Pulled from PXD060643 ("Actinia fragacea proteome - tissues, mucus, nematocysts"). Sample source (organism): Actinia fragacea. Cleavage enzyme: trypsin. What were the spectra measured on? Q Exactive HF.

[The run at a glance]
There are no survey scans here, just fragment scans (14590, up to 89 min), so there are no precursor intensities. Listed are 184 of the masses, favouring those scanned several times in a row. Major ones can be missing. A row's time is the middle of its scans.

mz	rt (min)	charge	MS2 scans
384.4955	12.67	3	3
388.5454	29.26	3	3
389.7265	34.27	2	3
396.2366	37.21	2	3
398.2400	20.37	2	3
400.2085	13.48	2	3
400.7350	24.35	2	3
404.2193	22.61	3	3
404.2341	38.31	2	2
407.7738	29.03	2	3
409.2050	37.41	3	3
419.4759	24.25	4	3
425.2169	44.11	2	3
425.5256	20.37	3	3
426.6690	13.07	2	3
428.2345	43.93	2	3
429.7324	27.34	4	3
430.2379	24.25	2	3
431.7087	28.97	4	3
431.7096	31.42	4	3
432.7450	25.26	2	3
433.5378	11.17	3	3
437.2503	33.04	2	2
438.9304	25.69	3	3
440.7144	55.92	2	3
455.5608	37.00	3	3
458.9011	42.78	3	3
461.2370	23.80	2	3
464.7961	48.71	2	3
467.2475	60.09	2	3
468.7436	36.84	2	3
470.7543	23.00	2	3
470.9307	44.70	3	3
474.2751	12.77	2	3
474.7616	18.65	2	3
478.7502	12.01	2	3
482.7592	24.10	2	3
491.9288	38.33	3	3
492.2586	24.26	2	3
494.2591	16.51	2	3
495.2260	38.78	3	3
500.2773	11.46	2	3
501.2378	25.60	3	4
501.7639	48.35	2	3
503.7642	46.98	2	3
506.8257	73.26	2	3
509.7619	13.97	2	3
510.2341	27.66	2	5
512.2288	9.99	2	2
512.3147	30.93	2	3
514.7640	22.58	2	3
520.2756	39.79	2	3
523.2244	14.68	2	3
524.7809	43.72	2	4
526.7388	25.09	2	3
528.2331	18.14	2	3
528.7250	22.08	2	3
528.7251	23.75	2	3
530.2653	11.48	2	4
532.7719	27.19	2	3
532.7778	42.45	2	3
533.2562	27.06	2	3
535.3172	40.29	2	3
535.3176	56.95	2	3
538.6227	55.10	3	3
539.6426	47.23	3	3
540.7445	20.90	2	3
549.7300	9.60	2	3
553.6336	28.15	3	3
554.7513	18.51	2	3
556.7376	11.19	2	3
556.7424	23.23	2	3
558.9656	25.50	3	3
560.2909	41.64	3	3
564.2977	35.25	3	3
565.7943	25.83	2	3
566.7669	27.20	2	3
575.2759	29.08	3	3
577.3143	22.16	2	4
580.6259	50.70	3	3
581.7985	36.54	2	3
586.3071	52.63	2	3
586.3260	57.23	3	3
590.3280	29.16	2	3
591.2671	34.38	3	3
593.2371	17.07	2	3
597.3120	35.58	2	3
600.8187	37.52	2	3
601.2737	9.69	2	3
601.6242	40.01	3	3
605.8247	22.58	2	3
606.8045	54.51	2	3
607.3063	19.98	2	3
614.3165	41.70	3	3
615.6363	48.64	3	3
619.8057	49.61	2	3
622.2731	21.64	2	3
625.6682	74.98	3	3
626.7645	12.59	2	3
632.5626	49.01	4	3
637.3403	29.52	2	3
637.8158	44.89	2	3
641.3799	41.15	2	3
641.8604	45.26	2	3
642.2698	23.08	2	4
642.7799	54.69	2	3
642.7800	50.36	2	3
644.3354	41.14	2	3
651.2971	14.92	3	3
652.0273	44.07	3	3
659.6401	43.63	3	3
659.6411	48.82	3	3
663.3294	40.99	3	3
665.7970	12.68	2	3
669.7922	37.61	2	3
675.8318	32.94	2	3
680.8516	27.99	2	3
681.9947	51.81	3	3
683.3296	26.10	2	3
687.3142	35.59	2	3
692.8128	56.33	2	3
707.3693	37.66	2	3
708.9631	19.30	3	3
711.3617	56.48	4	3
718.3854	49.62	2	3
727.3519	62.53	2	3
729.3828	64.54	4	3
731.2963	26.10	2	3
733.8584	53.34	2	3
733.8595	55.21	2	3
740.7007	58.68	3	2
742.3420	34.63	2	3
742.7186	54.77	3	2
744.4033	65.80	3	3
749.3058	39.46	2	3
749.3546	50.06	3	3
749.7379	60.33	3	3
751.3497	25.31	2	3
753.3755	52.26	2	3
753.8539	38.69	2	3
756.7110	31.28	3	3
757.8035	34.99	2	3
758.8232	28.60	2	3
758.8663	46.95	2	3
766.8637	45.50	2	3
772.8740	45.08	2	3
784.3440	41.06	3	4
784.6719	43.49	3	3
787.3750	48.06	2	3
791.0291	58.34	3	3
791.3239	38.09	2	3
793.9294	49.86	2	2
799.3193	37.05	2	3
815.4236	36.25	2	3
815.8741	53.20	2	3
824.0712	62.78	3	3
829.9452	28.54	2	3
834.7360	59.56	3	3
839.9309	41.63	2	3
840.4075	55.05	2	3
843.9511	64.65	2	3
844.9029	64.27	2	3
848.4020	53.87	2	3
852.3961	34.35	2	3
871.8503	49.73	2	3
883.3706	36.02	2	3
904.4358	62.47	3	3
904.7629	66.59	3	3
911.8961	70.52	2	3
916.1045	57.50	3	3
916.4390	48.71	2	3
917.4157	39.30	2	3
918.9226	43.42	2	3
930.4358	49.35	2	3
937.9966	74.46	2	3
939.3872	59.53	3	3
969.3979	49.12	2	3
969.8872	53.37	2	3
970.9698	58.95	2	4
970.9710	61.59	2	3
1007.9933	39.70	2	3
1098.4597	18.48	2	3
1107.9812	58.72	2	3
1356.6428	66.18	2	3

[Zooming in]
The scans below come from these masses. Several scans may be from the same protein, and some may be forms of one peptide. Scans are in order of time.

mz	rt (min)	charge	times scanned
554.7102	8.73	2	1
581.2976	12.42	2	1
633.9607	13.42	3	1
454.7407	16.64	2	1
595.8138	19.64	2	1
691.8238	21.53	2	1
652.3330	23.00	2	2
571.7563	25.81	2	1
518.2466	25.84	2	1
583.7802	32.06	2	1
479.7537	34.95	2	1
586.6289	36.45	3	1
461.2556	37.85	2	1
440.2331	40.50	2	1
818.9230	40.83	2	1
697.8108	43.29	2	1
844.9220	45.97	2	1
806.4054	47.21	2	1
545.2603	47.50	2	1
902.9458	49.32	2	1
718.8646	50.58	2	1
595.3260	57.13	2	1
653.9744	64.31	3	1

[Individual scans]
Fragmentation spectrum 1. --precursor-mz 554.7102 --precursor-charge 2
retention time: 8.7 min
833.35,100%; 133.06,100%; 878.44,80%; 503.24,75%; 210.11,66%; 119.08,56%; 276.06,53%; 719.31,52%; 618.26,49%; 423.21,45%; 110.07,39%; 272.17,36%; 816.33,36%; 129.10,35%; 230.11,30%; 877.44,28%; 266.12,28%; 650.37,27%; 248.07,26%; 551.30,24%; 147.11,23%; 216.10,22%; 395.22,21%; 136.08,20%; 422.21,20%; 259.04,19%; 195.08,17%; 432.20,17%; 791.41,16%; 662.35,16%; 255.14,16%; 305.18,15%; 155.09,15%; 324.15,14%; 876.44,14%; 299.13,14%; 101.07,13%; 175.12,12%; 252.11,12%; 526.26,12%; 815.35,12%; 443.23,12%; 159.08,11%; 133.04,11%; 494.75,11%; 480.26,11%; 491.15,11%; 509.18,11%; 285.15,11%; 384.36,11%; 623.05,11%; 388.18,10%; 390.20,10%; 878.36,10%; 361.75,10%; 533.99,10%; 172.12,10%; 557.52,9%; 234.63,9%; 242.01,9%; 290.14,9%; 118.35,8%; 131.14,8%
Potential peptides: {"DC[Carbamidomethyl]NTDAC[Carbamidomethyl]PR": 0.99}
From: Uncharacterized protein LOC116286609 (LOC116286609, A0A6P8H8E7, Actinia tenebrosa)
Labelled peaks:
- 175.12: y1+
- 272.17: y2+
- 432.20: y3+
- 503.24: y4+
- 618.26: y5+
- 719.31: y6+
- 833.35: y7+
- 276.06: b2+
- 491.15: b4+
- 255.14: y2-NH3+
- 815.35: y7-H2O+
- 816.33: y7-NH3+
- 248.07: a2+
- 133.04: immonium C(cam)

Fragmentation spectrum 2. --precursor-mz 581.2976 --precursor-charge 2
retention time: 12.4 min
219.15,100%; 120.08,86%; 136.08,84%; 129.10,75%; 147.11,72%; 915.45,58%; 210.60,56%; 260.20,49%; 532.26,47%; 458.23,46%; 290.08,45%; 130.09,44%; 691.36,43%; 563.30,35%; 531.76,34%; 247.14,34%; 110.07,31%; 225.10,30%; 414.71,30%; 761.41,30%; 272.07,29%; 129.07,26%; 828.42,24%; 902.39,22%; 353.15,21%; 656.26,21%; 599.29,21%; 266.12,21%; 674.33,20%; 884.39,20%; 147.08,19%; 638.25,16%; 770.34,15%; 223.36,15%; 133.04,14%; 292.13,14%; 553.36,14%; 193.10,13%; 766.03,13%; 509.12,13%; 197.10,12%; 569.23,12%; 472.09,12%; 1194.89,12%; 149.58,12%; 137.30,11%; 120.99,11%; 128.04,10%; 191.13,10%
Potential peptides: {"VFSHQSSELK": 0.99}
From: S-formylglutathione hydrolase (LOC116303122, A0A6P8IPS6, Actinia tenebrosa)
Labelled peaks:
- 147.11: y1+
- 260.20: y2+
- 563.30: y5+
- 691.36: y6+
- 828.42: y7+
- 414.71: y7++
- 915.45: y8+
- 458.23: y8++
- 531.76: y9++
- 247.14: b2+
- 599.29: b5+
- 902.39: b8+
- 129.10: y1-H2O+
- 130.09: y1-NH3+
- 674.33: y6-NH3+
- 884.39: b8-H2O+
- 219.15: a2+
- 197.10: internal-SH-CO
- 225.10: internal-SH
- 266.12: internal-HQ
- 353.15: internal-SHQ
- 110.07: immonium H
- 120.08: immonium F

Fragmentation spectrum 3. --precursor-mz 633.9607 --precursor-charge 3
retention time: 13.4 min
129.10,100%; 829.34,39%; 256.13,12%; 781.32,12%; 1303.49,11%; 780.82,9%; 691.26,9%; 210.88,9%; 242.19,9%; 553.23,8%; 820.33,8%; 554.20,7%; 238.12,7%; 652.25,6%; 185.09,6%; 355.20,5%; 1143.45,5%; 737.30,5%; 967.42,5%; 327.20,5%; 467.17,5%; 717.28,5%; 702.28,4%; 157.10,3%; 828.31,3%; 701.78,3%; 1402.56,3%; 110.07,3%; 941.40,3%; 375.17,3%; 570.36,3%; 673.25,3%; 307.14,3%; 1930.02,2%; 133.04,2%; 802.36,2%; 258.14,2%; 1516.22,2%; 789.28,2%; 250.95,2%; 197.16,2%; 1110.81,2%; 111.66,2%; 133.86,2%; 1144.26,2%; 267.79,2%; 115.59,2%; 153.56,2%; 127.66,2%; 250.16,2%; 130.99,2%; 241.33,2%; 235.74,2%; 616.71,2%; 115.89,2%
Potential peptides: {"LKPSAVC[Carbamidomethyl]SDLHHSC[Carbamidomethyl]C[Carbamidomethyl]K selected as M+1": 0.99}
From: Uncharacterized protein LOC116286609 (LOC116286609, A0A6P8H8E7, Actinia tenebrosa)
Labelled peaks:
- 307.14: y2+
- 467.17: y3+
- 554.20: y4+
- 691.26: y5+
- 828.31: y6+
- 941.40: y7+
- 1143.45: y9+
- 1303.49: y10+
- 652.25: y10++
- 1402.56: y11+
- 701.78: y11++
- 737.30: y12++
- 780.82: y13++
- 829.34: y14++
- 553.23: y14+++
- 242.19: b2+
- 129.10: y1-H2O+
- 673.25: y5-H2O+
- 820.33: y14-H2O++
- 238.12: internal-PSA-H2O
- 256.13: internal-PSA
- 258.14: internal-SAV
- 355.20: internal-PSAV
- 110.07: immonium H
- 133.04: immonium C(cam)
- 702.28: y11++ 13C
- 781.32: y13++ 13C

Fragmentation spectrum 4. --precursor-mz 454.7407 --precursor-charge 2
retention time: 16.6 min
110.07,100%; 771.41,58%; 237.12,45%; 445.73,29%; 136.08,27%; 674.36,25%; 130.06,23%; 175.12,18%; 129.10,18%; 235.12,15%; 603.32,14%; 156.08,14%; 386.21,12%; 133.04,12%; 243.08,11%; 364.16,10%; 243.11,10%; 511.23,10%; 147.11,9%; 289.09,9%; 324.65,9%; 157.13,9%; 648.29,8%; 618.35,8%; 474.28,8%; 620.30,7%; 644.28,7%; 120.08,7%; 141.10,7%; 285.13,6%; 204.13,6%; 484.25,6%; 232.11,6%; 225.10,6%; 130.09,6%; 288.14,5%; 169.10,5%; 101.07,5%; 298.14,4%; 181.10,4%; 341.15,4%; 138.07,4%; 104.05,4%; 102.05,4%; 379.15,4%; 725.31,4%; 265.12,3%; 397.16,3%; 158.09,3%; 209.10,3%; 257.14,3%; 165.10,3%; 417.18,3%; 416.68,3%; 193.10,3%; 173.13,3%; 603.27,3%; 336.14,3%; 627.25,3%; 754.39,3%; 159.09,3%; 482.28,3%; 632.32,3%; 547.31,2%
Potential peptides: {"HPAEWIR": 0.98}
From: Uncharacterized protein LOC116286609 (LOC116286609, A0A6P8H8E7, Actinia tenebrosa)
Labelled peaks:
- 175.12: y1+
- 474.28: y3+
- 603.32: y4+
- 674.36: y5+
- 771.41: y6+
- 386.21: y6++
- 235.12: b2+
- 158.09: y1-NH3+
- 754.39: y6-NH3+
- 288.14: b3-H2O+
- 417.18: b4-H2O+
- 603.27: b5-H2O+
- 445.73: precursor-H2O++
- 141.10: internal-PA-CO
- 169.10: internal-PA
- 298.14: internal-PAE
- 102.05: immonium E
- 110.07: immonium H
- 159.09: immonium W

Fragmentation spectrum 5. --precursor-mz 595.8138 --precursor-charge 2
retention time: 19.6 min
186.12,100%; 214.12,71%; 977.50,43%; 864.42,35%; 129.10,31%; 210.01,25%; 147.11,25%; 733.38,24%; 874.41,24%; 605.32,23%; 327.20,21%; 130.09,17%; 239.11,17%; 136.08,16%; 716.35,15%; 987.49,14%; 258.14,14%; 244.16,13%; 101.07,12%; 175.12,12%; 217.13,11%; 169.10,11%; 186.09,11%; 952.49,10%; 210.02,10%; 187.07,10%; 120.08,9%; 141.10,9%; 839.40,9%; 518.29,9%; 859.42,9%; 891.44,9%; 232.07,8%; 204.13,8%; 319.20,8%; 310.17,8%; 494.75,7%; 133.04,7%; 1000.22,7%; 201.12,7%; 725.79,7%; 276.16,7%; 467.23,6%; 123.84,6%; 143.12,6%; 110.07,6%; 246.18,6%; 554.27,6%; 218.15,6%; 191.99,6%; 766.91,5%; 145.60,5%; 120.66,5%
Potential peptides: {"NVIMQSGAATAK": 0.99}
From: Carboxylic ester hydrolase (LOC116297944, A0A6P8I2T5, Actinia tenebrosa)
Labelled peaks:
- 147.11: y1+
- 218.15: y2+
- 319.20: y3+
- 518.29: y6+
- 605.32: y7+
- 733.38: y8+
- 864.42: y9+
- 977.50: y10+
- 214.12: b2+
- 327.20: b3+
- 129.10: y1-H2O+
- 130.09: y1-NH3+
- 201.12: y2-NH3+
- 716.35: y8-NH3+
- 310.17: b3-NH3+
- 186.12: a2+
- 101.07: immonium Q

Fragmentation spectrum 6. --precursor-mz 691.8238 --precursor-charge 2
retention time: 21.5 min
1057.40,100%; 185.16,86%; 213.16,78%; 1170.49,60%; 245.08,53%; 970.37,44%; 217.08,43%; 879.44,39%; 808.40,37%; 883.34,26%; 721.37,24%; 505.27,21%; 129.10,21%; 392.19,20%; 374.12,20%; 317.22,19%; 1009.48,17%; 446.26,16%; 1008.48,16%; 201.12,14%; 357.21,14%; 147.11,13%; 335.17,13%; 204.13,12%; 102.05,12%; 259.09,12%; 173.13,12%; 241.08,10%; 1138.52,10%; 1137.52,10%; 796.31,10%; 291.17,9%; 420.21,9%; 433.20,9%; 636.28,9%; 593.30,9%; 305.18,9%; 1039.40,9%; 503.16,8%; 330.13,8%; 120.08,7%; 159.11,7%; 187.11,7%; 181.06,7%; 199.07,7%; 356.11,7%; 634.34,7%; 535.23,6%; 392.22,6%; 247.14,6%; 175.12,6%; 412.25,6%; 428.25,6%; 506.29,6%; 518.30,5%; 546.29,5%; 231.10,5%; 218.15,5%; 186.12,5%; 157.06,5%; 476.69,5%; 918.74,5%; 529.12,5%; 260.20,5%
Potential peptides: {"LVISSSC[Carbamidomethyl]TDEGSK": 0.95}
From: Uncharacterized protein LOC116286609 (LOC116286609, A0A6P8H8E7, Actinia tenebrosa)
Labelled peaks:
- 147.11: y1+
- 291.17: y3+
- 420.21: y4+
- 535.23: y5+
- 636.28: y6+
- 796.31: y7+
- 883.34: y8+
- 970.37: y9+
- 1057.40: y10+
- 1170.49: y11+
- 213.16: b2+
- 129.10: y1-H2O+
- 476.69: y9-H2O++
- 1039.40: y10-H2O+
- 185.16: a2+
- 173.13: internal-IS-CO
- 199.07: internal-TD-H2O
- 201.12: internal-IS
- 217.08: internal-TD
- 245.08: internal-DE
- 102.05: immonium E

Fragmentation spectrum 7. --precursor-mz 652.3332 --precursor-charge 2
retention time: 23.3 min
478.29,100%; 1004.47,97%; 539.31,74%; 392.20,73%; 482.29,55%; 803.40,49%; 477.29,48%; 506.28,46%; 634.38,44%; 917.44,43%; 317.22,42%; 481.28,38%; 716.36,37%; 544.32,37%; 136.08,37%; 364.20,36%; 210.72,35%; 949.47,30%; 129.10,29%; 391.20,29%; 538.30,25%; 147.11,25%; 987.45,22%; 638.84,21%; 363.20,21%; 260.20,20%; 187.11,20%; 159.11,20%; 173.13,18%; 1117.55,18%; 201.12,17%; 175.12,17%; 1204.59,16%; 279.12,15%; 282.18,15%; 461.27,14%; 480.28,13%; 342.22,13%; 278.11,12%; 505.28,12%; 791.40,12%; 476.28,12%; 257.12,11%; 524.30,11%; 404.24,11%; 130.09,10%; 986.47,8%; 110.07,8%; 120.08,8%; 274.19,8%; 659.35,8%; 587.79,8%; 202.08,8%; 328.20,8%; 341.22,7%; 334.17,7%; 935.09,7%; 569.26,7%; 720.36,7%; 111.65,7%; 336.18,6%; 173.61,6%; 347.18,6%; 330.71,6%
Potential peptides: {"VSISNSGDGNVVR": 0.99}
From: Uncharacterized protein LOC116295241 (LOC116295241, A0A6P8I1W5, Actinia tenebrosa)
Labelled peaks:
- 175.12: y1+
- 274.19: y2+
- 544.32: y5+
- 659.35: y6+
- 716.36: y7+
- 803.40: y8+
- 917.44: y9+
- 1004.47: y10+
- 1117.55: y11+
- 1204.59: y12+
- 187.11: b2+
- 986.47: y10-H2O+
- 987.45: y10-NH3+
- 282.18: b3-H2O+
- 159.11: a2+

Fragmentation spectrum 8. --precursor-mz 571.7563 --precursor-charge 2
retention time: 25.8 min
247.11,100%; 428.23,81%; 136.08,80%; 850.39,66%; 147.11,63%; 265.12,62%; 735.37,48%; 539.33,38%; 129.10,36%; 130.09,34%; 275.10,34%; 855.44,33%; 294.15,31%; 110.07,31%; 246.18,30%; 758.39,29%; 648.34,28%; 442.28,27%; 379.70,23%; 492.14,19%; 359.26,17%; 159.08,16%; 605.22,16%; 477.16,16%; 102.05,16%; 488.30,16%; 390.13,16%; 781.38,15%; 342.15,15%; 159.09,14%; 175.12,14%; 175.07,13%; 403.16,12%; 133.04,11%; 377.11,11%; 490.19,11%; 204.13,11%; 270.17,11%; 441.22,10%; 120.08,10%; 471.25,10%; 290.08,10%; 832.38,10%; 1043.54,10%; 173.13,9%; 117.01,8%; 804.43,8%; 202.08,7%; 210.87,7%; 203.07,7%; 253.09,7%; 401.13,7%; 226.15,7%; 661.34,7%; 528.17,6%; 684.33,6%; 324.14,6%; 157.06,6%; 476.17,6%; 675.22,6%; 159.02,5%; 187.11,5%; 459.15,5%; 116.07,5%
Potential peptides: {"EYDSC[Carbamidomethyl]ELVK": 0.99}
From: S-formylglutathione hydrolase (LOC116303122, A0A6P8IPS6, Actinia tenebrosa)
Labelled peaks:
- 147.11: y1+
- 246.18: y2+
- 359.26: y3+
- 488.30: y4+
- 648.34: y5+
- 735.37: y6+
- 850.39: y7+
- 129.10: y1-H2O+
- 130.09: y1-NH3+
- 832.38: y7-H2O+
- 275.10: b2-H2O+
- 390.13: b3-H2O+
- 477.16: b4-H2O+
- 102.05: a1+
- 265.12: a2+
- 175.07: internal-DS-CO
- 203.07: internal-DS
- 290.08: internal-C[Carbamidomethyl]E
- 377.11: internal-SC[Carbamidomethyl]E
- 403.16: internal-C[Carbamidomethyl]EL
- 490.19: internal-SC[Carbamidomethyl]EL
- 492.14: internal-DSC[Carbamidomethyl]E
- 133.04: immonium C(cam)
- 136.08: immonium Y

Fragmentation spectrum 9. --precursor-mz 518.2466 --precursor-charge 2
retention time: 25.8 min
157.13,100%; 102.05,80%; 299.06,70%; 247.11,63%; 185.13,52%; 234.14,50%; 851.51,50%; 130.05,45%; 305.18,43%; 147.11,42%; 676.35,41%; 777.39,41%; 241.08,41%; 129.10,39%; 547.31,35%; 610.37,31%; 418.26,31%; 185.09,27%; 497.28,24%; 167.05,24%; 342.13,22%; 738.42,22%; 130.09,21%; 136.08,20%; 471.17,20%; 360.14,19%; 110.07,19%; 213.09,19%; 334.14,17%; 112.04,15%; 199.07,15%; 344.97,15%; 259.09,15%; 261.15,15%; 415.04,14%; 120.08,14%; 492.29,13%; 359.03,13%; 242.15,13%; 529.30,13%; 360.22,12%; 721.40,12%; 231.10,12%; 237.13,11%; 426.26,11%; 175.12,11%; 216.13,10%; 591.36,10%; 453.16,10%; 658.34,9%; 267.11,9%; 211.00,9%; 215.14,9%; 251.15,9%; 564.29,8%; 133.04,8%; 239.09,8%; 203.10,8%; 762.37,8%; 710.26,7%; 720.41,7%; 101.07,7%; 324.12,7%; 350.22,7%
Potential peptides: {"[Acetyl]-SETEELASK": 0.99}
From: EF-hand domain-containing protein D2-like (LOC116296524, A0A6P8HVH6, Actinia tenebrosa)
Labelled peaks:
- 147.11: y1+
- 234.14: y2+
- 305.18: y3+
- 418.26: y4+
- 547.31: y5+
- 676.35: y6+
- 777.39: y7+
- 130.05: b1+
- 259.09: b2+
- 360.14: b3+
- 129.10: y1-H2O+
- 130.09: y1-NH3+
- 216.13: y2-H2O+
- 529.30: y5-H2O+
- 658.34: y6-H2O+
- 241.08: b2-H2O+
- 342.13: b3-H2O+
- 471.17: b4-H2O+
- 102.05: a1+
- 231.10: a2+
Probably co-isolated: AILQIHVNK (2+, m/z 518.32): b2+ 185.13, y2+ 261.15, y3+ 360.22, y4+ 497.28, y5+ 610.37, y6+ 738.42, y7+ 851.51

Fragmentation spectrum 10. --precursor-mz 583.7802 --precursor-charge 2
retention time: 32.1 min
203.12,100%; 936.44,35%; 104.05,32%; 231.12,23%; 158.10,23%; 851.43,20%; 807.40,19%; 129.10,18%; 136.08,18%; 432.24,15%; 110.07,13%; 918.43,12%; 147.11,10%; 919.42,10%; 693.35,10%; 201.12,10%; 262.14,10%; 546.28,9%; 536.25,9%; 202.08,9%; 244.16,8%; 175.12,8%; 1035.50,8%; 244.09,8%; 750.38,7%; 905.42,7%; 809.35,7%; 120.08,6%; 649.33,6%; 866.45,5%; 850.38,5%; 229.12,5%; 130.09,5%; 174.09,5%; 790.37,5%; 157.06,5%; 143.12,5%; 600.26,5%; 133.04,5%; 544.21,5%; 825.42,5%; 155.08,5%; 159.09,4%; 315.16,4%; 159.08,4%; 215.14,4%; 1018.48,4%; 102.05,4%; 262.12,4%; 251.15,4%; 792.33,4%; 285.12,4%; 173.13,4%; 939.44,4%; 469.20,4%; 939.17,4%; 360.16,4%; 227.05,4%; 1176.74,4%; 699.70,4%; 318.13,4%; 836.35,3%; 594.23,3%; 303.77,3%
Potential peptides: {"MVENFNGIDK": 0.99}
From: Uncharacterized protein LOC116286609 (LOC116286609, A0A6P8H8E7, Actinia tenebrosa)
Labelled peaks:
- 147.11: y1+
- 262.14: y2+
- 432.24: y4+
- 546.28: y5+
- 693.35: y6+
- 807.40: y7+
- 936.44: y8+
- 1035.50: y9+
- 231.12: b2+
- 360.16: b3+
- 792.33: b7+
- 905.42: b8+
- 129.10: y1-H2O+
- 130.09: y1-NH3+
- 790.37: y7-NH3+
- 918.43: y8-H2O+
- 919.42: y8-NH3+
- 1018.48: y9-NH3+
- 203.12: a2+
- 201.12: internal-VE-CO
- 229.12: internal-VE
- 244.09: internal-EN
- 262.12: internal-NF
- 102.05: immonium E
- 104.05: immonium M
- 120.08: immonium F

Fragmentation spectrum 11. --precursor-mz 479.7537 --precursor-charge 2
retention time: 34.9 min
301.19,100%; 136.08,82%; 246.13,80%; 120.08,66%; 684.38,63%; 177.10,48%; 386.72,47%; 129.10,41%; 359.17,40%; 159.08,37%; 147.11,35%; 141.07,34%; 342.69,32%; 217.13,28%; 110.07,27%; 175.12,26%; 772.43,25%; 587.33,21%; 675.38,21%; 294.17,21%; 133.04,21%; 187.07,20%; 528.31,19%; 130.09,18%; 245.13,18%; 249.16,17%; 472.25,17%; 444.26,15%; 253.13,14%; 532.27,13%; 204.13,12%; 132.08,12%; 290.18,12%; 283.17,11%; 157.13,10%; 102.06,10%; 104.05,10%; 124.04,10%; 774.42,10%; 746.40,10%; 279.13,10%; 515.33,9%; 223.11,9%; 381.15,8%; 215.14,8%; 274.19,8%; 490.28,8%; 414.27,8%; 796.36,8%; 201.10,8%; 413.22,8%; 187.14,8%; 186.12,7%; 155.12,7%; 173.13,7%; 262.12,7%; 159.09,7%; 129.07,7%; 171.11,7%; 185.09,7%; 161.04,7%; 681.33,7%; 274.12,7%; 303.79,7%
Potential peptides: {"GEPFNIPGK": 0.99}
From: Aminoacyl tRNA synthase complex-interacting multifunctional protein 1-like (LOC116293094, A0A6P8HMZ3, Actinia tenebrosa)
Labelled peaks:
- 147.11: y1+
- 204.13: y2+
- 301.19: y3+
- 414.27: y4+
- 528.31: y5+
- 675.38: y6+
- 772.43: y7+
- 386.72: y7++
- 187.07: b2+
- 129.10: y1-H2O+
- 130.09: y1-NH3+
- 186.12: y2-H2O+
- 283.17: y3-H2O+
- 159.08: a2+
- 359.17: internal-PFN
- 472.25: internal-PFNI
- 102.06: immonium E
- 120.08: immonium F

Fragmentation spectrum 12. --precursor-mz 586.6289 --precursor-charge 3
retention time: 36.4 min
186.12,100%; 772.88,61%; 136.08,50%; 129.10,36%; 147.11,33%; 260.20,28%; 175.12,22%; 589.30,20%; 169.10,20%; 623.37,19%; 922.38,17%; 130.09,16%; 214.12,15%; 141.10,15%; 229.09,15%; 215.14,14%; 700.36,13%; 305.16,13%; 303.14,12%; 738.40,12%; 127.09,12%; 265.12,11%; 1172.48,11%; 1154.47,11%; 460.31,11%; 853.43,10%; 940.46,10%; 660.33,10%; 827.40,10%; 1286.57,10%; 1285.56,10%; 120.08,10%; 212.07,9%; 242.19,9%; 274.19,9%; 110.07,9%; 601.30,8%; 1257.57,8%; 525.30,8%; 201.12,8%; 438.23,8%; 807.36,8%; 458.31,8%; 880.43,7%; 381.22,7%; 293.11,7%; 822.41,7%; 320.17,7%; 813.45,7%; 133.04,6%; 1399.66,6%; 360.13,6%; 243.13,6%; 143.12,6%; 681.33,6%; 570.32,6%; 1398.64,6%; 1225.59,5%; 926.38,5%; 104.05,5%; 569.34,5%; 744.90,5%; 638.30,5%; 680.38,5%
Potential peptides: {"NVYRPSTSDDYSILK": 0.99}
From: Uncharacterized protein LOC116286609 (LOC116286609, A0A6P8H8E7, Actinia tenebrosa)
Labelled peaks:
- 147.11: y1+
- 260.20: y2+
- 460.31: y4+
- 623.37: y5+
- 738.40: y6+
- 853.43: y7+
- 940.46: y8+
- 1225.59: y11+
- 772.88: y13++
- 822.41: y14++
- 214.12: b2+
- 129.10: y1-H2O+
- 130.09: y1-NH3+
- 242.19: y2-H2O+
- 186.12: a2+
- 201.12: internal-SI
- 320.17: internal-YR
- 136.08: immonium Y

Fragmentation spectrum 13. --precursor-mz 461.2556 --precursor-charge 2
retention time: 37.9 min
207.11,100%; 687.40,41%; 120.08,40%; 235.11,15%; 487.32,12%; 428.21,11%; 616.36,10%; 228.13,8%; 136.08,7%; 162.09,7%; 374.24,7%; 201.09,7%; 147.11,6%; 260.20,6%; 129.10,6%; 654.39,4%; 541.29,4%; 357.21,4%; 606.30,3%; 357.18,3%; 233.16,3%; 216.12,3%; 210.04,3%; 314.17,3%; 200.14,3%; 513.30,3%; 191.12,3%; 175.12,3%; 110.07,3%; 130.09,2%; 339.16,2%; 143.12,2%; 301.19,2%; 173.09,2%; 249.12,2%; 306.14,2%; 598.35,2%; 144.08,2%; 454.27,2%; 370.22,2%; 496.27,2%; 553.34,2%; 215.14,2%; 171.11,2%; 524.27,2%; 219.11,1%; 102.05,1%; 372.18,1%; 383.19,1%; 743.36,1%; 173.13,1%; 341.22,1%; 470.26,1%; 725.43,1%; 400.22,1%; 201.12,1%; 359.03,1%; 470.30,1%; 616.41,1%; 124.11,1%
Potential peptides: {"SFAELNIK": 0.99}
From: Uncharacterized protein LOC116286609 (LOC116286609, A0A6P8H8E7, Actinia tenebrosa)
Labelled peaks:
- 147.11: y1+
- 260.20: y2+
- 374.24: y3+
- 487.32: y4+
- 616.36: y5+
- 687.40: y6+
- 235.11: b2+
- 306.14: b3+
- 129.10: y1-H2O+
- 130.09: y1-NH3+
- 357.21: y3-NH3+
- 470.30: y4-NH3+
- 598.35: y5-H2O+
- 207.11: a2+
- 173.09: internal-AE-CO
- 191.12: internal-FA-CO
- 200.14: internal-LN-CO
- 201.09: internal-AE
- 219.11: internal-FA
- 228.13: internal-LN
- 314.17: internal-AEL
- 339.16: internal-ELN-H2O
- 341.22: internal-LNI
- 357.18: internal-ELN
- 428.21: internal-AELN
- 470.26: internal-ELNI
- 102.05: immonium E
- 120.08: immonium F

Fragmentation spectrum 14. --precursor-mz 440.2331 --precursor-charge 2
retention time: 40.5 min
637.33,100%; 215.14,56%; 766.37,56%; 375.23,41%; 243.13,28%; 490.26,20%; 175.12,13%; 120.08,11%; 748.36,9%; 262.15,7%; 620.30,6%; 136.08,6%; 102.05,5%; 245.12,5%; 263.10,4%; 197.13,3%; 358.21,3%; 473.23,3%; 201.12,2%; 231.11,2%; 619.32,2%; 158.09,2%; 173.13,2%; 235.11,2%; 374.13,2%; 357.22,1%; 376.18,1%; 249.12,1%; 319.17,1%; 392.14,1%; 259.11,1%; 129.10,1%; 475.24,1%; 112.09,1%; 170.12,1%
Potential peptides: {"IEFDLSR": 0.99}
From: Tropomyosin-2-like (LOC116287308, A0A6P8H2K8, Actinia tenebrosa)
Labelled peaks:
- 175.12: y1+
- 262.15: y2+
- 375.23: y3+
- 490.26: y4+
- 637.33: y5+
- 319.17: y5++
- 766.37: y6+
- 243.13: b2+
- 158.09: y1-NH3+
- 245.12: y2-NH3+
- 357.22: y3-H2O+
- 358.21: y3-NH3+
- 473.23: y4-NH3+
- 619.32: y5-H2O+
- 620.30: y5-NH3+
- 748.36: y6-H2O+
- 215.14: a2+
- 173.13: internal-LS-CO
- 201.12: internal-LS
- 235.11: internal-FD-CO
- 263.10: internal-FD
- 374.13: internal-EFD-H2O
- 376.18: internal-FDL
- 392.14: internal-EFD
- 102.05: immonium E
- 112.09: immonium R-NH3
- 120.08: immonium F

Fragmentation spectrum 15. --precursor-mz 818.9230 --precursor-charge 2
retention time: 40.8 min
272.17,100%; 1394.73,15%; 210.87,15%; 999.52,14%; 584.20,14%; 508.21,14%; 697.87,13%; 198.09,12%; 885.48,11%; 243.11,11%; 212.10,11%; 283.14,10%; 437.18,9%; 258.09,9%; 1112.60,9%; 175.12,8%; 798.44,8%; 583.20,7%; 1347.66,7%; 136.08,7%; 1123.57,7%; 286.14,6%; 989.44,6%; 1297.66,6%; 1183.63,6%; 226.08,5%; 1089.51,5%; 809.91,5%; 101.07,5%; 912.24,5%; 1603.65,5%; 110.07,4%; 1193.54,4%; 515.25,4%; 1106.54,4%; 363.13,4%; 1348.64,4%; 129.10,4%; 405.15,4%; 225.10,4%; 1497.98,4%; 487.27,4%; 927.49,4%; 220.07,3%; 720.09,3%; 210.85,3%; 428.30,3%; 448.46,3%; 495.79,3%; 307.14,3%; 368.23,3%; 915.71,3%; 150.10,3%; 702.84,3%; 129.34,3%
Potential peptides: {"QNPNALNSGLLQDPR": 0.99}
From: Stress-induced-phosphoprotein 1 (LOC116296946, A0A6P8I070, Actinia tenebrosa)
Labelled peaks:
- 175.12: y1+
- 272.17: y2+
- 515.25: y4+
- 798.44: y7+
- 885.48: y8+
- 999.52: y9+
- 1112.60: y10+
- 1183.63: y11+
- 1394.73: y13+
- 697.87: y13++
- 243.11: b2+
- 225.10: b2-H2O+
- 226.08: b2-NH3+
- 437.18: b4-NH3+
- 508.21: b5-NH3+
- 1347.66: b13-H2O+
- 1348.64: b13-NH3+
- 101.07: a1+
- 809.91: precursor-H2O++
- 212.10: internal-NP
- 283.14: internal-PNA

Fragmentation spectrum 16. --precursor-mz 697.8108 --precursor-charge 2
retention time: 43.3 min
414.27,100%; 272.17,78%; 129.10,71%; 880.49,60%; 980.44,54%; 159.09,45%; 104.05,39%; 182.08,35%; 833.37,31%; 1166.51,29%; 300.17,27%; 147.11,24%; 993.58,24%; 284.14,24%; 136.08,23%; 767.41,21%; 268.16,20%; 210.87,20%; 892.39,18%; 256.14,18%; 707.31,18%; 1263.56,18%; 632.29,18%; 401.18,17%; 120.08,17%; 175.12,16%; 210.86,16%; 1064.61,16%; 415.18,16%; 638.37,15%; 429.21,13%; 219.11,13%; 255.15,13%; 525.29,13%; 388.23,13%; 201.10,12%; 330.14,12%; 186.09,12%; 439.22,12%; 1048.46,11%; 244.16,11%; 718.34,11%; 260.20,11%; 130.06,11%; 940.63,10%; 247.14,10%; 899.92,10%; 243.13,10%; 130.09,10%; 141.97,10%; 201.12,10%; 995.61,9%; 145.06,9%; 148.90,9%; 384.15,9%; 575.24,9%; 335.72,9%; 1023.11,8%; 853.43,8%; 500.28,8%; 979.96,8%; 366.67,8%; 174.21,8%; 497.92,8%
Potential peptides: {"MPWFDANGQSNK": 0.99}
From: Uncharacterized protein LOC116286609 (LOC116286609, A0A6P8H8E7, Actinia tenebrosa)
Labelled peaks:
- 147.11: y1+
- 718.34: y7+
- 833.37: y8+
- 980.44: y9+
- 1166.51: y10+
- 1263.56: y11+
- 632.29: y11++
- 415.18: b3+
- 129.10: y1-H2O+
- 130.09: y1-NH3+
- 575.24: y10-NH3++
- 201.10: a2+
- 330.14: internal-QSN
- 104.05: immonium M
- 120.08: immonium F
- 159.09: immonium W

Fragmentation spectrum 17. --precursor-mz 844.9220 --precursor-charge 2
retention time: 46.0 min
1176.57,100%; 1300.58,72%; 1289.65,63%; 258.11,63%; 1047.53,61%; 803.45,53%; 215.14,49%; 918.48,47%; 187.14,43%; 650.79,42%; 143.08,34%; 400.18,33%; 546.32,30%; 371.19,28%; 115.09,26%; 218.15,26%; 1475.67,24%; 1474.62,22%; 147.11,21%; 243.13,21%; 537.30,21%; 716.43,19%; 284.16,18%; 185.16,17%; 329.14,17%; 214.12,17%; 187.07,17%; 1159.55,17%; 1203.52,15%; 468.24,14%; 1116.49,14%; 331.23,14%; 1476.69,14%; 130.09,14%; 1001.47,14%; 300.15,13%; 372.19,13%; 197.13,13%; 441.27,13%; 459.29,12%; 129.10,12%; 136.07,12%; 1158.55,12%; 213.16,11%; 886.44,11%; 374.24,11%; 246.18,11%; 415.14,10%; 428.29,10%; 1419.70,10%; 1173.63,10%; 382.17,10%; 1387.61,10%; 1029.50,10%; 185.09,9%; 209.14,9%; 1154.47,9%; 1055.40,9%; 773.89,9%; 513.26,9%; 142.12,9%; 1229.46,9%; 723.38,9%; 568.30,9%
Potential peptides: {"AAAGELEEDSGLSQLAK": 0.99}
From: EF-hand domain-containing protein D2-like (LOC116296524, A0A6P8HVH6, Actinia tenebrosa)
Labelled peaks:
- 147.11: y1+
- 218.15: y2+
- 331.23: y3+
- 459.29: y4+
- 546.32: y5+
- 716.43: y7+
- 803.45: y8+
- 918.48: y9+
- 1047.53: y10+
- 1176.57: y11+
- 1289.65: y12+
- 143.08: b2+
- 214.12: b3+
- 400.18: b5+
- 513.26: b6+
- 129.10: y1-H2O+
- 130.09: y1-NH3+
- 1158.55: y11-H2O+
- 382.17: b5-H2O+
- 115.09: a2+
- 372.19: a5+
- 187.07: internal-GE
- 215.14: internal-EL-CO
- 243.13: internal-EL
- 258.11: internal-AGE
- 300.15: internal-GEL
- 329.14: internal-AAGE
- 371.19: internal-AGEL
- 1159.55: y11-H2O+ 13C

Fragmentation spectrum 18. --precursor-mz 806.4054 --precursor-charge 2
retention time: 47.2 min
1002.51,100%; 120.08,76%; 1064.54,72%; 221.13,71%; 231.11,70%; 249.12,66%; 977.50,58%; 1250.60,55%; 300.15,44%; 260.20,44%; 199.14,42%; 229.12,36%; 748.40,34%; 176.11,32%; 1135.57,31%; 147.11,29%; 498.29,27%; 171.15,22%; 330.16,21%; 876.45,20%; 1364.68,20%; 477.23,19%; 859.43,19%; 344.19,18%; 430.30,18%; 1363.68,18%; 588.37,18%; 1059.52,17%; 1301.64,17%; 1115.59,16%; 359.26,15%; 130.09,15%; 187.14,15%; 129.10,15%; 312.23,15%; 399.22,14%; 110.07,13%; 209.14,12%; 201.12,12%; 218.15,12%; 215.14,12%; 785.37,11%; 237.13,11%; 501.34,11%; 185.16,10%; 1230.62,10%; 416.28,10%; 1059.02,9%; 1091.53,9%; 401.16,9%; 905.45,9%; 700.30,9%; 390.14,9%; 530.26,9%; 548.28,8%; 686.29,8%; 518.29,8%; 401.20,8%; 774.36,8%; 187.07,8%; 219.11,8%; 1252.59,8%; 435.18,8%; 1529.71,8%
Potential peptides: {"FTLDASTQC[Carbamidomethyl]SAAVLK": 0.99}
From: Uncharacterized protein LOC116286609 (LOC116286609, A0A6P8H8E7, Actinia tenebrosa)
Labelled peaks:
- 147.11: y1+
- 260.20: y2+
- 359.26: y3+
- 430.30: y4+
- 501.34: y5+
- 588.37: y6+
- 748.40: y7+
- 876.45: y8+
- 977.50: y9+
- 1064.54: y10+
- 1135.57: y11+
- 1250.60: y12+
- 1363.68: y13+
- 249.12: b2+
- 477.23: b4+
- 129.10: y1-H2O+
- 130.09: y1-NH3+
- 859.43: y8-NH3+
- 231.11: b2-H2O+
- 344.19: b3-H2O+
- 530.26: b5-H2O+
- 221.13: a2+
- 187.07: internal-DA
- 187.14: internal-TL-CO
- 201.12: internal-LD-CO
- 215.14: internal-TL
- 229.12: internal-LD
- 300.15: internal-LDA
- 330.16: internal-TLD
- 390.14: internal-TQC[Carbamidomethyl]
- 401.20: internal-TLDA
- 120.08: immonium F
- 1364.68: y13+ 13C

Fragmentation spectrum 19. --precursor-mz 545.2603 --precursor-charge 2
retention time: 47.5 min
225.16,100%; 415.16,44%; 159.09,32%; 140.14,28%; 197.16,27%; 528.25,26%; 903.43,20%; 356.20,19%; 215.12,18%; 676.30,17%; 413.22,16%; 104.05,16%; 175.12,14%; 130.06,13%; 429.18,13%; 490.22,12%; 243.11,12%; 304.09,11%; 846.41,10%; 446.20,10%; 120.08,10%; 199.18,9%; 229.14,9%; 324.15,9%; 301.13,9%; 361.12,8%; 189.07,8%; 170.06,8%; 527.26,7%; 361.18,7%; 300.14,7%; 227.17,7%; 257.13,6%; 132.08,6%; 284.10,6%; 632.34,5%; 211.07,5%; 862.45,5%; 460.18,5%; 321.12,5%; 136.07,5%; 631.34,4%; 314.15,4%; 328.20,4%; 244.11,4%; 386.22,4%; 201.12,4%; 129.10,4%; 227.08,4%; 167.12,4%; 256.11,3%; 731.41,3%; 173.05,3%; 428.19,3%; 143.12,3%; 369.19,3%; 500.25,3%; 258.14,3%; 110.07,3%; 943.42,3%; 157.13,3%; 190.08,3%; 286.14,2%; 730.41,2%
Potential peptides: {"WGGIWEADR": 0.99}
From: Uncharacterized protein LOC116286609 (LOC116286609, A0A6P8H8E7, Actinia tenebrosa)
Labelled peaks:
- 175.12: y1+
- 361.18: y3+
- 490.22: y4+
- 676.30: y5+
- 846.41: y7+
- 903.43: y8+
- 244.11: b2+
- 301.13: b3+
- 159.09: immonium W

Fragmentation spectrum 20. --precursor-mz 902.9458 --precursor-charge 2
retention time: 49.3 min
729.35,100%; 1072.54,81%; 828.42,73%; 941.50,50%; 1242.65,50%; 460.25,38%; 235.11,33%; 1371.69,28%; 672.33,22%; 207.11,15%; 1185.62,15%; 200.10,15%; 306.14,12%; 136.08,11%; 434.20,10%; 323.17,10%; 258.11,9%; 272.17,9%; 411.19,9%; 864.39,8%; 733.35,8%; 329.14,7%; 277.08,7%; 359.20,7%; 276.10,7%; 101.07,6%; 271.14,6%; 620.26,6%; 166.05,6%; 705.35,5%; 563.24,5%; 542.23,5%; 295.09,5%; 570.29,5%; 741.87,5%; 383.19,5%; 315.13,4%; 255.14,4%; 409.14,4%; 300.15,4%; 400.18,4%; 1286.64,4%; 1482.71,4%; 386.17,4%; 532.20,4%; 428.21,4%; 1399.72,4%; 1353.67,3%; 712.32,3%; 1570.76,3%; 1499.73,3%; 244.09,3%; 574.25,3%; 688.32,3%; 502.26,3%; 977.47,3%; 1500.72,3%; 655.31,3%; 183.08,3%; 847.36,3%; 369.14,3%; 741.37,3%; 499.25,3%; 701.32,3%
Potential peptides: {"YAAQEGIMIVGPDTSPR": 0.99}
From: S-formylglutathione hydrolase (LOC116303122, A0A6P8IPS6, Actinia tenebrosa)
Labelled peaks:
- 272.17: y2+
- 359.20: y3+
- 460.25: y4+
- 672.33: y6+
- 729.35: y7+
- 828.42: y8+
- 941.50: y9+
- 1072.54: y10+
- 1185.62: y11+
- 1242.65: y12+
- 1371.69: y13+
- 1499.73: y14+
- 235.11: b2+
- 306.14: b3+
- 434.20: b4+
- 563.24: b5+
- 620.26: b6+
- 733.35: b7+
- 864.39: b8+
- 977.47: b9+
- 255.14: y2-NH3+
- 712.32: y7-NH3+
- 1353.67: y13-H2O+
- 1482.71: y14-NH3+
- 741.37: y14-H2O++
- 741.87: y14-NH3++
- 847.36: b8-NH3+
- 207.11: a2+
- 705.35: a7+
- 200.10: internal-AQ
- 258.11: internal-QE
- 271.14: internal-AAQ
- 300.15: internal-EGI
- 315.13: internal-QEG
- 329.14: internal-AQE
- 386.17: internal-AQEG
- 400.18: internal-AAQE
- 428.21: internal-QEGI
- 101.07: immonium Q
- 136.08: immonium Y

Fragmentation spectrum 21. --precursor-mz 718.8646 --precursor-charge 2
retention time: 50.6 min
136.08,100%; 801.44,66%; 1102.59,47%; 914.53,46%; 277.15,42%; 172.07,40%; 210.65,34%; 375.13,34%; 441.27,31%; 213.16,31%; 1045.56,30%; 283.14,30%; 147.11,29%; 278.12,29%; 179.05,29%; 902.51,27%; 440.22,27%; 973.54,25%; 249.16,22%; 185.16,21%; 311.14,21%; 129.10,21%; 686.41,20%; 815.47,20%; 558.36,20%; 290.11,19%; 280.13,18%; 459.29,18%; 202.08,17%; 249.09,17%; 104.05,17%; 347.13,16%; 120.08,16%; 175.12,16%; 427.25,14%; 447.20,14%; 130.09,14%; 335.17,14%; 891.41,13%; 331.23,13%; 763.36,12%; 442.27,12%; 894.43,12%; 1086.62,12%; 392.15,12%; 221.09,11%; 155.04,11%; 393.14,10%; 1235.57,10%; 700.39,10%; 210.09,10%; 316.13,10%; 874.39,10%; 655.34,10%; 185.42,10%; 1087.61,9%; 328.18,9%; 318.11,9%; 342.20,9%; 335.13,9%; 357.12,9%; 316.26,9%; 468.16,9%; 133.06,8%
Potential peptides: {"GNYGMLDQVQALK": 0.99}
From: Carboxylic ester hydrolase (LOC116297944, A0A6P8I2T5, Actinia tenebrosa)
Labelled peaks:
- 147.11: y1+
- 331.23: y3+
- 459.29: y4+
- 558.36: y5+
- 686.41: y6+
- 801.44: y7+
- 914.53: y8+
- 1045.56: y9+
- 1102.59: y10+
- 172.07: b2+
- 335.13: b3+
- 392.15: b4+
- 129.10: y1-H2O+
- 130.09: y1-NH3+
- 442.27: y4-NH3+
- 155.04: b2-NH3+
- 318.11: b3-NH3+
- 375.13: b4-NH3+
- 221.09: internal-YG
- 104.05: immonium M
- 136.08: immonium Y

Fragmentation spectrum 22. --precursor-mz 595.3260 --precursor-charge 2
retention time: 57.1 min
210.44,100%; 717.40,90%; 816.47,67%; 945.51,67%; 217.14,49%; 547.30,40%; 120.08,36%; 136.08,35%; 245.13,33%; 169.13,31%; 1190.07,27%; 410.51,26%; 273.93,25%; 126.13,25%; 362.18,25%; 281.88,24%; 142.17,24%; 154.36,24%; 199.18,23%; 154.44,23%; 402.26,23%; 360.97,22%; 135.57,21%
Potential peptides: {"LMEVGILQMR": 0.90}
From: Stress-induced-phosphoprotein 1 (LOC116296946, A0A6P8I070, Actinia tenebrosa)
Labelled peaks:
- 547.30: y4+
- 717.40: y6+
- 816.47: y7+
- 945.51: y8+
- 245.13: b2+
- 217.14: a2+

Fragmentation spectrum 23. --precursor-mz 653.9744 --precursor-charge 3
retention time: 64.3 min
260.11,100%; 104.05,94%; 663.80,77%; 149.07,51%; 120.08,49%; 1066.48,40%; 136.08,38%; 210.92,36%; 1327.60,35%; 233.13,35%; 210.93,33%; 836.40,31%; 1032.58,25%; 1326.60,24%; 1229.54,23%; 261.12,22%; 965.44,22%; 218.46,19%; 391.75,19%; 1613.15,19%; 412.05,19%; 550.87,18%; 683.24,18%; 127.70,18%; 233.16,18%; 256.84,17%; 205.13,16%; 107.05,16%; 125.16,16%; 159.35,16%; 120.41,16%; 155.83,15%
Potential peptides: {"MQIFNPYTEFHEFTR": 0.90}
From: EF-hand domain-containing protein D2-like (LOC116296524, A0A6P8HVH6, Actinia tenebrosa)
Labelled peaks:
- 836.40: y6+
- 965.44: y7+
- 1066.48: y8+
- 1229.54: y9+
- 1326.60: y10+
- 663.80: y10++
- 260.11: b2+
- 233.13: internal-PY-CO
- 261.12: internal-PY
- 104.05: immonium M
- 120.08: immonium F
- 136.08: immonium Y
- 1327.60: y10+ 13C

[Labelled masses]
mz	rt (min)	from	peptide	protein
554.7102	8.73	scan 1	DC[Carbamidomethyl]NTDAC[Carbamidomethyl]PR	Uncharacterized protein LOC116286609 (A0A6P8H8E7)
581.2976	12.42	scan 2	VFSHQSSELK	S-formylglutathione hydrolase (A0A6P8IPS6)
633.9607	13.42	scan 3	LKPSAVC[Carbamidomethyl]SDLHHSC[Carbamidomethyl]C[Carbamidomethyl]K selected as M+1	Uncharacterized protein LOC116286609 (A0A6P8H8E7)
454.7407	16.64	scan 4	HPAEWIR	Uncharacterized protein LOC116286609 (A0A6P8H8E7)
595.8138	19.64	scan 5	NVIMQSGAATAK	Carboxylic ester hydrolase (A0A6P8I2T5)
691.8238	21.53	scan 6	LVISSSC[Carbamidomethyl]TDEGSK	Uncharacterized protein LOC116286609 (A0A6P8H8E7)
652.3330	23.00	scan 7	VSISNSGDGNVVR	Uncharacterized protein LOC116295241 (A0A6P8I1W5)
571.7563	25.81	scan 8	EYDSC[Carbamidomethyl]ELVK	S-formylglutathione hydrolase (A0A6P8IPS6)
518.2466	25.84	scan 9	[Acetyl]-SETEELASK	EF-hand domain-containing protein D2-like (A0A6P8HVH6)
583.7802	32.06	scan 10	MVENFNGIDK	Uncharacterized protein LOC116286609 (A0A6P8H8E7)
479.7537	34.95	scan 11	GEPFNIPGK	Aminoacyl tRNA synthase complex-interacting multifunctional protein 1-like (A0A6P8HMZ3)
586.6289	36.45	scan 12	NVYRPSTSDDYSILK	Uncharacterized protein LOC116286609 (A0A6P8H8E7)
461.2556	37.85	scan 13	SFAELNIK	Uncharacterized protein LOC116286609 (A0A6P8H8E7)
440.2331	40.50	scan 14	IEFDLSR	Tropomyosin-2-like (A0A6P8H2K8)
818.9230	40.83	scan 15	QNPNALNSGLLQDPR	Stress-induced-phosphoprotein 1 (A0A6P8I070)
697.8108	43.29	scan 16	MPWFDANGQSNK	Uncharacterized protein LOC116286609 (A0A6P8H8E7)
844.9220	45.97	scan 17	AAAGELEEDSGLSQLAK	EF-hand domain-containing protein D2-like (A0A6P8HVH6)
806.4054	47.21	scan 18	FTLDASTQC[Carbamidomethyl]SAAVLK	Uncharacterized protein LOC116286609 (A0A6P8H8E7)
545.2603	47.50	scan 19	WGGIWEADR	Uncharacterized protein LOC116286609 (A0A6P8H8E7)
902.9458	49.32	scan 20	YAAQEGIMIVGPDTSPR	S-formylglutathione hydrolase (A0A6P8IPS6)
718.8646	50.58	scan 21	GNYGMLDQVQALK	Carboxylic ester hydrolase (A0A6P8I2T5)
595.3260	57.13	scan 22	LMEVGILQMR	Stress-induced-phosphoprotein 1 (A0A6P8I070)
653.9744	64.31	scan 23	MQIFNPYTEFHEFTR	EF-hand domain-containing protein D2-like (A0A6P8HVH6)

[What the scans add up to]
- Scans 1, 3, 4, 6, 10, 12, 13, 16, 18 and 19: 10 peptides of Uncharacterized protein LOC116286609 (LOC116286609, A0A6P8H8E7, Actinia tenebrosa). These scans cover residues 53-68, 242-254, 489-503, 533-540, 630-638, 748-756, 979-988, 1118-1132, 1201-1212 and 1237-1243 of its 1468 residues.
- Scans 2, 8 and 20: 3 peptides of S-formylglutathione hydrolase (LOC116303122, A0A6P8IPS6, Actinia tenebrosa). These scans cover residues 18-27, 70-86 and 201-209 of its 281 residues.
- Scans 5 and 21: 2 peptides of Carboxylic ester hydrolase (LOC116297944, A0A6P8I2T5, Actinia tenebrosa). These scans cover residues 167-179 and 222-233 of its 575 residues.
- Scans 9, 17 and 23: 3 peptides of EF-hand domain-containing protein D2-like (LOC116296524, A0A6P8HVH6, Actinia tenebrosa). These scans cover residues 2-10, 29-43 and 112-128 of its 195 residues.
- Scans 15 and 22: 2 peptides of Stress-induced-phosphoprotein 1 (LOC116296946, A0A6P8I070, Actinia tenebrosa). These scans cover residues 163-177 and 543-552 of its 552 residues.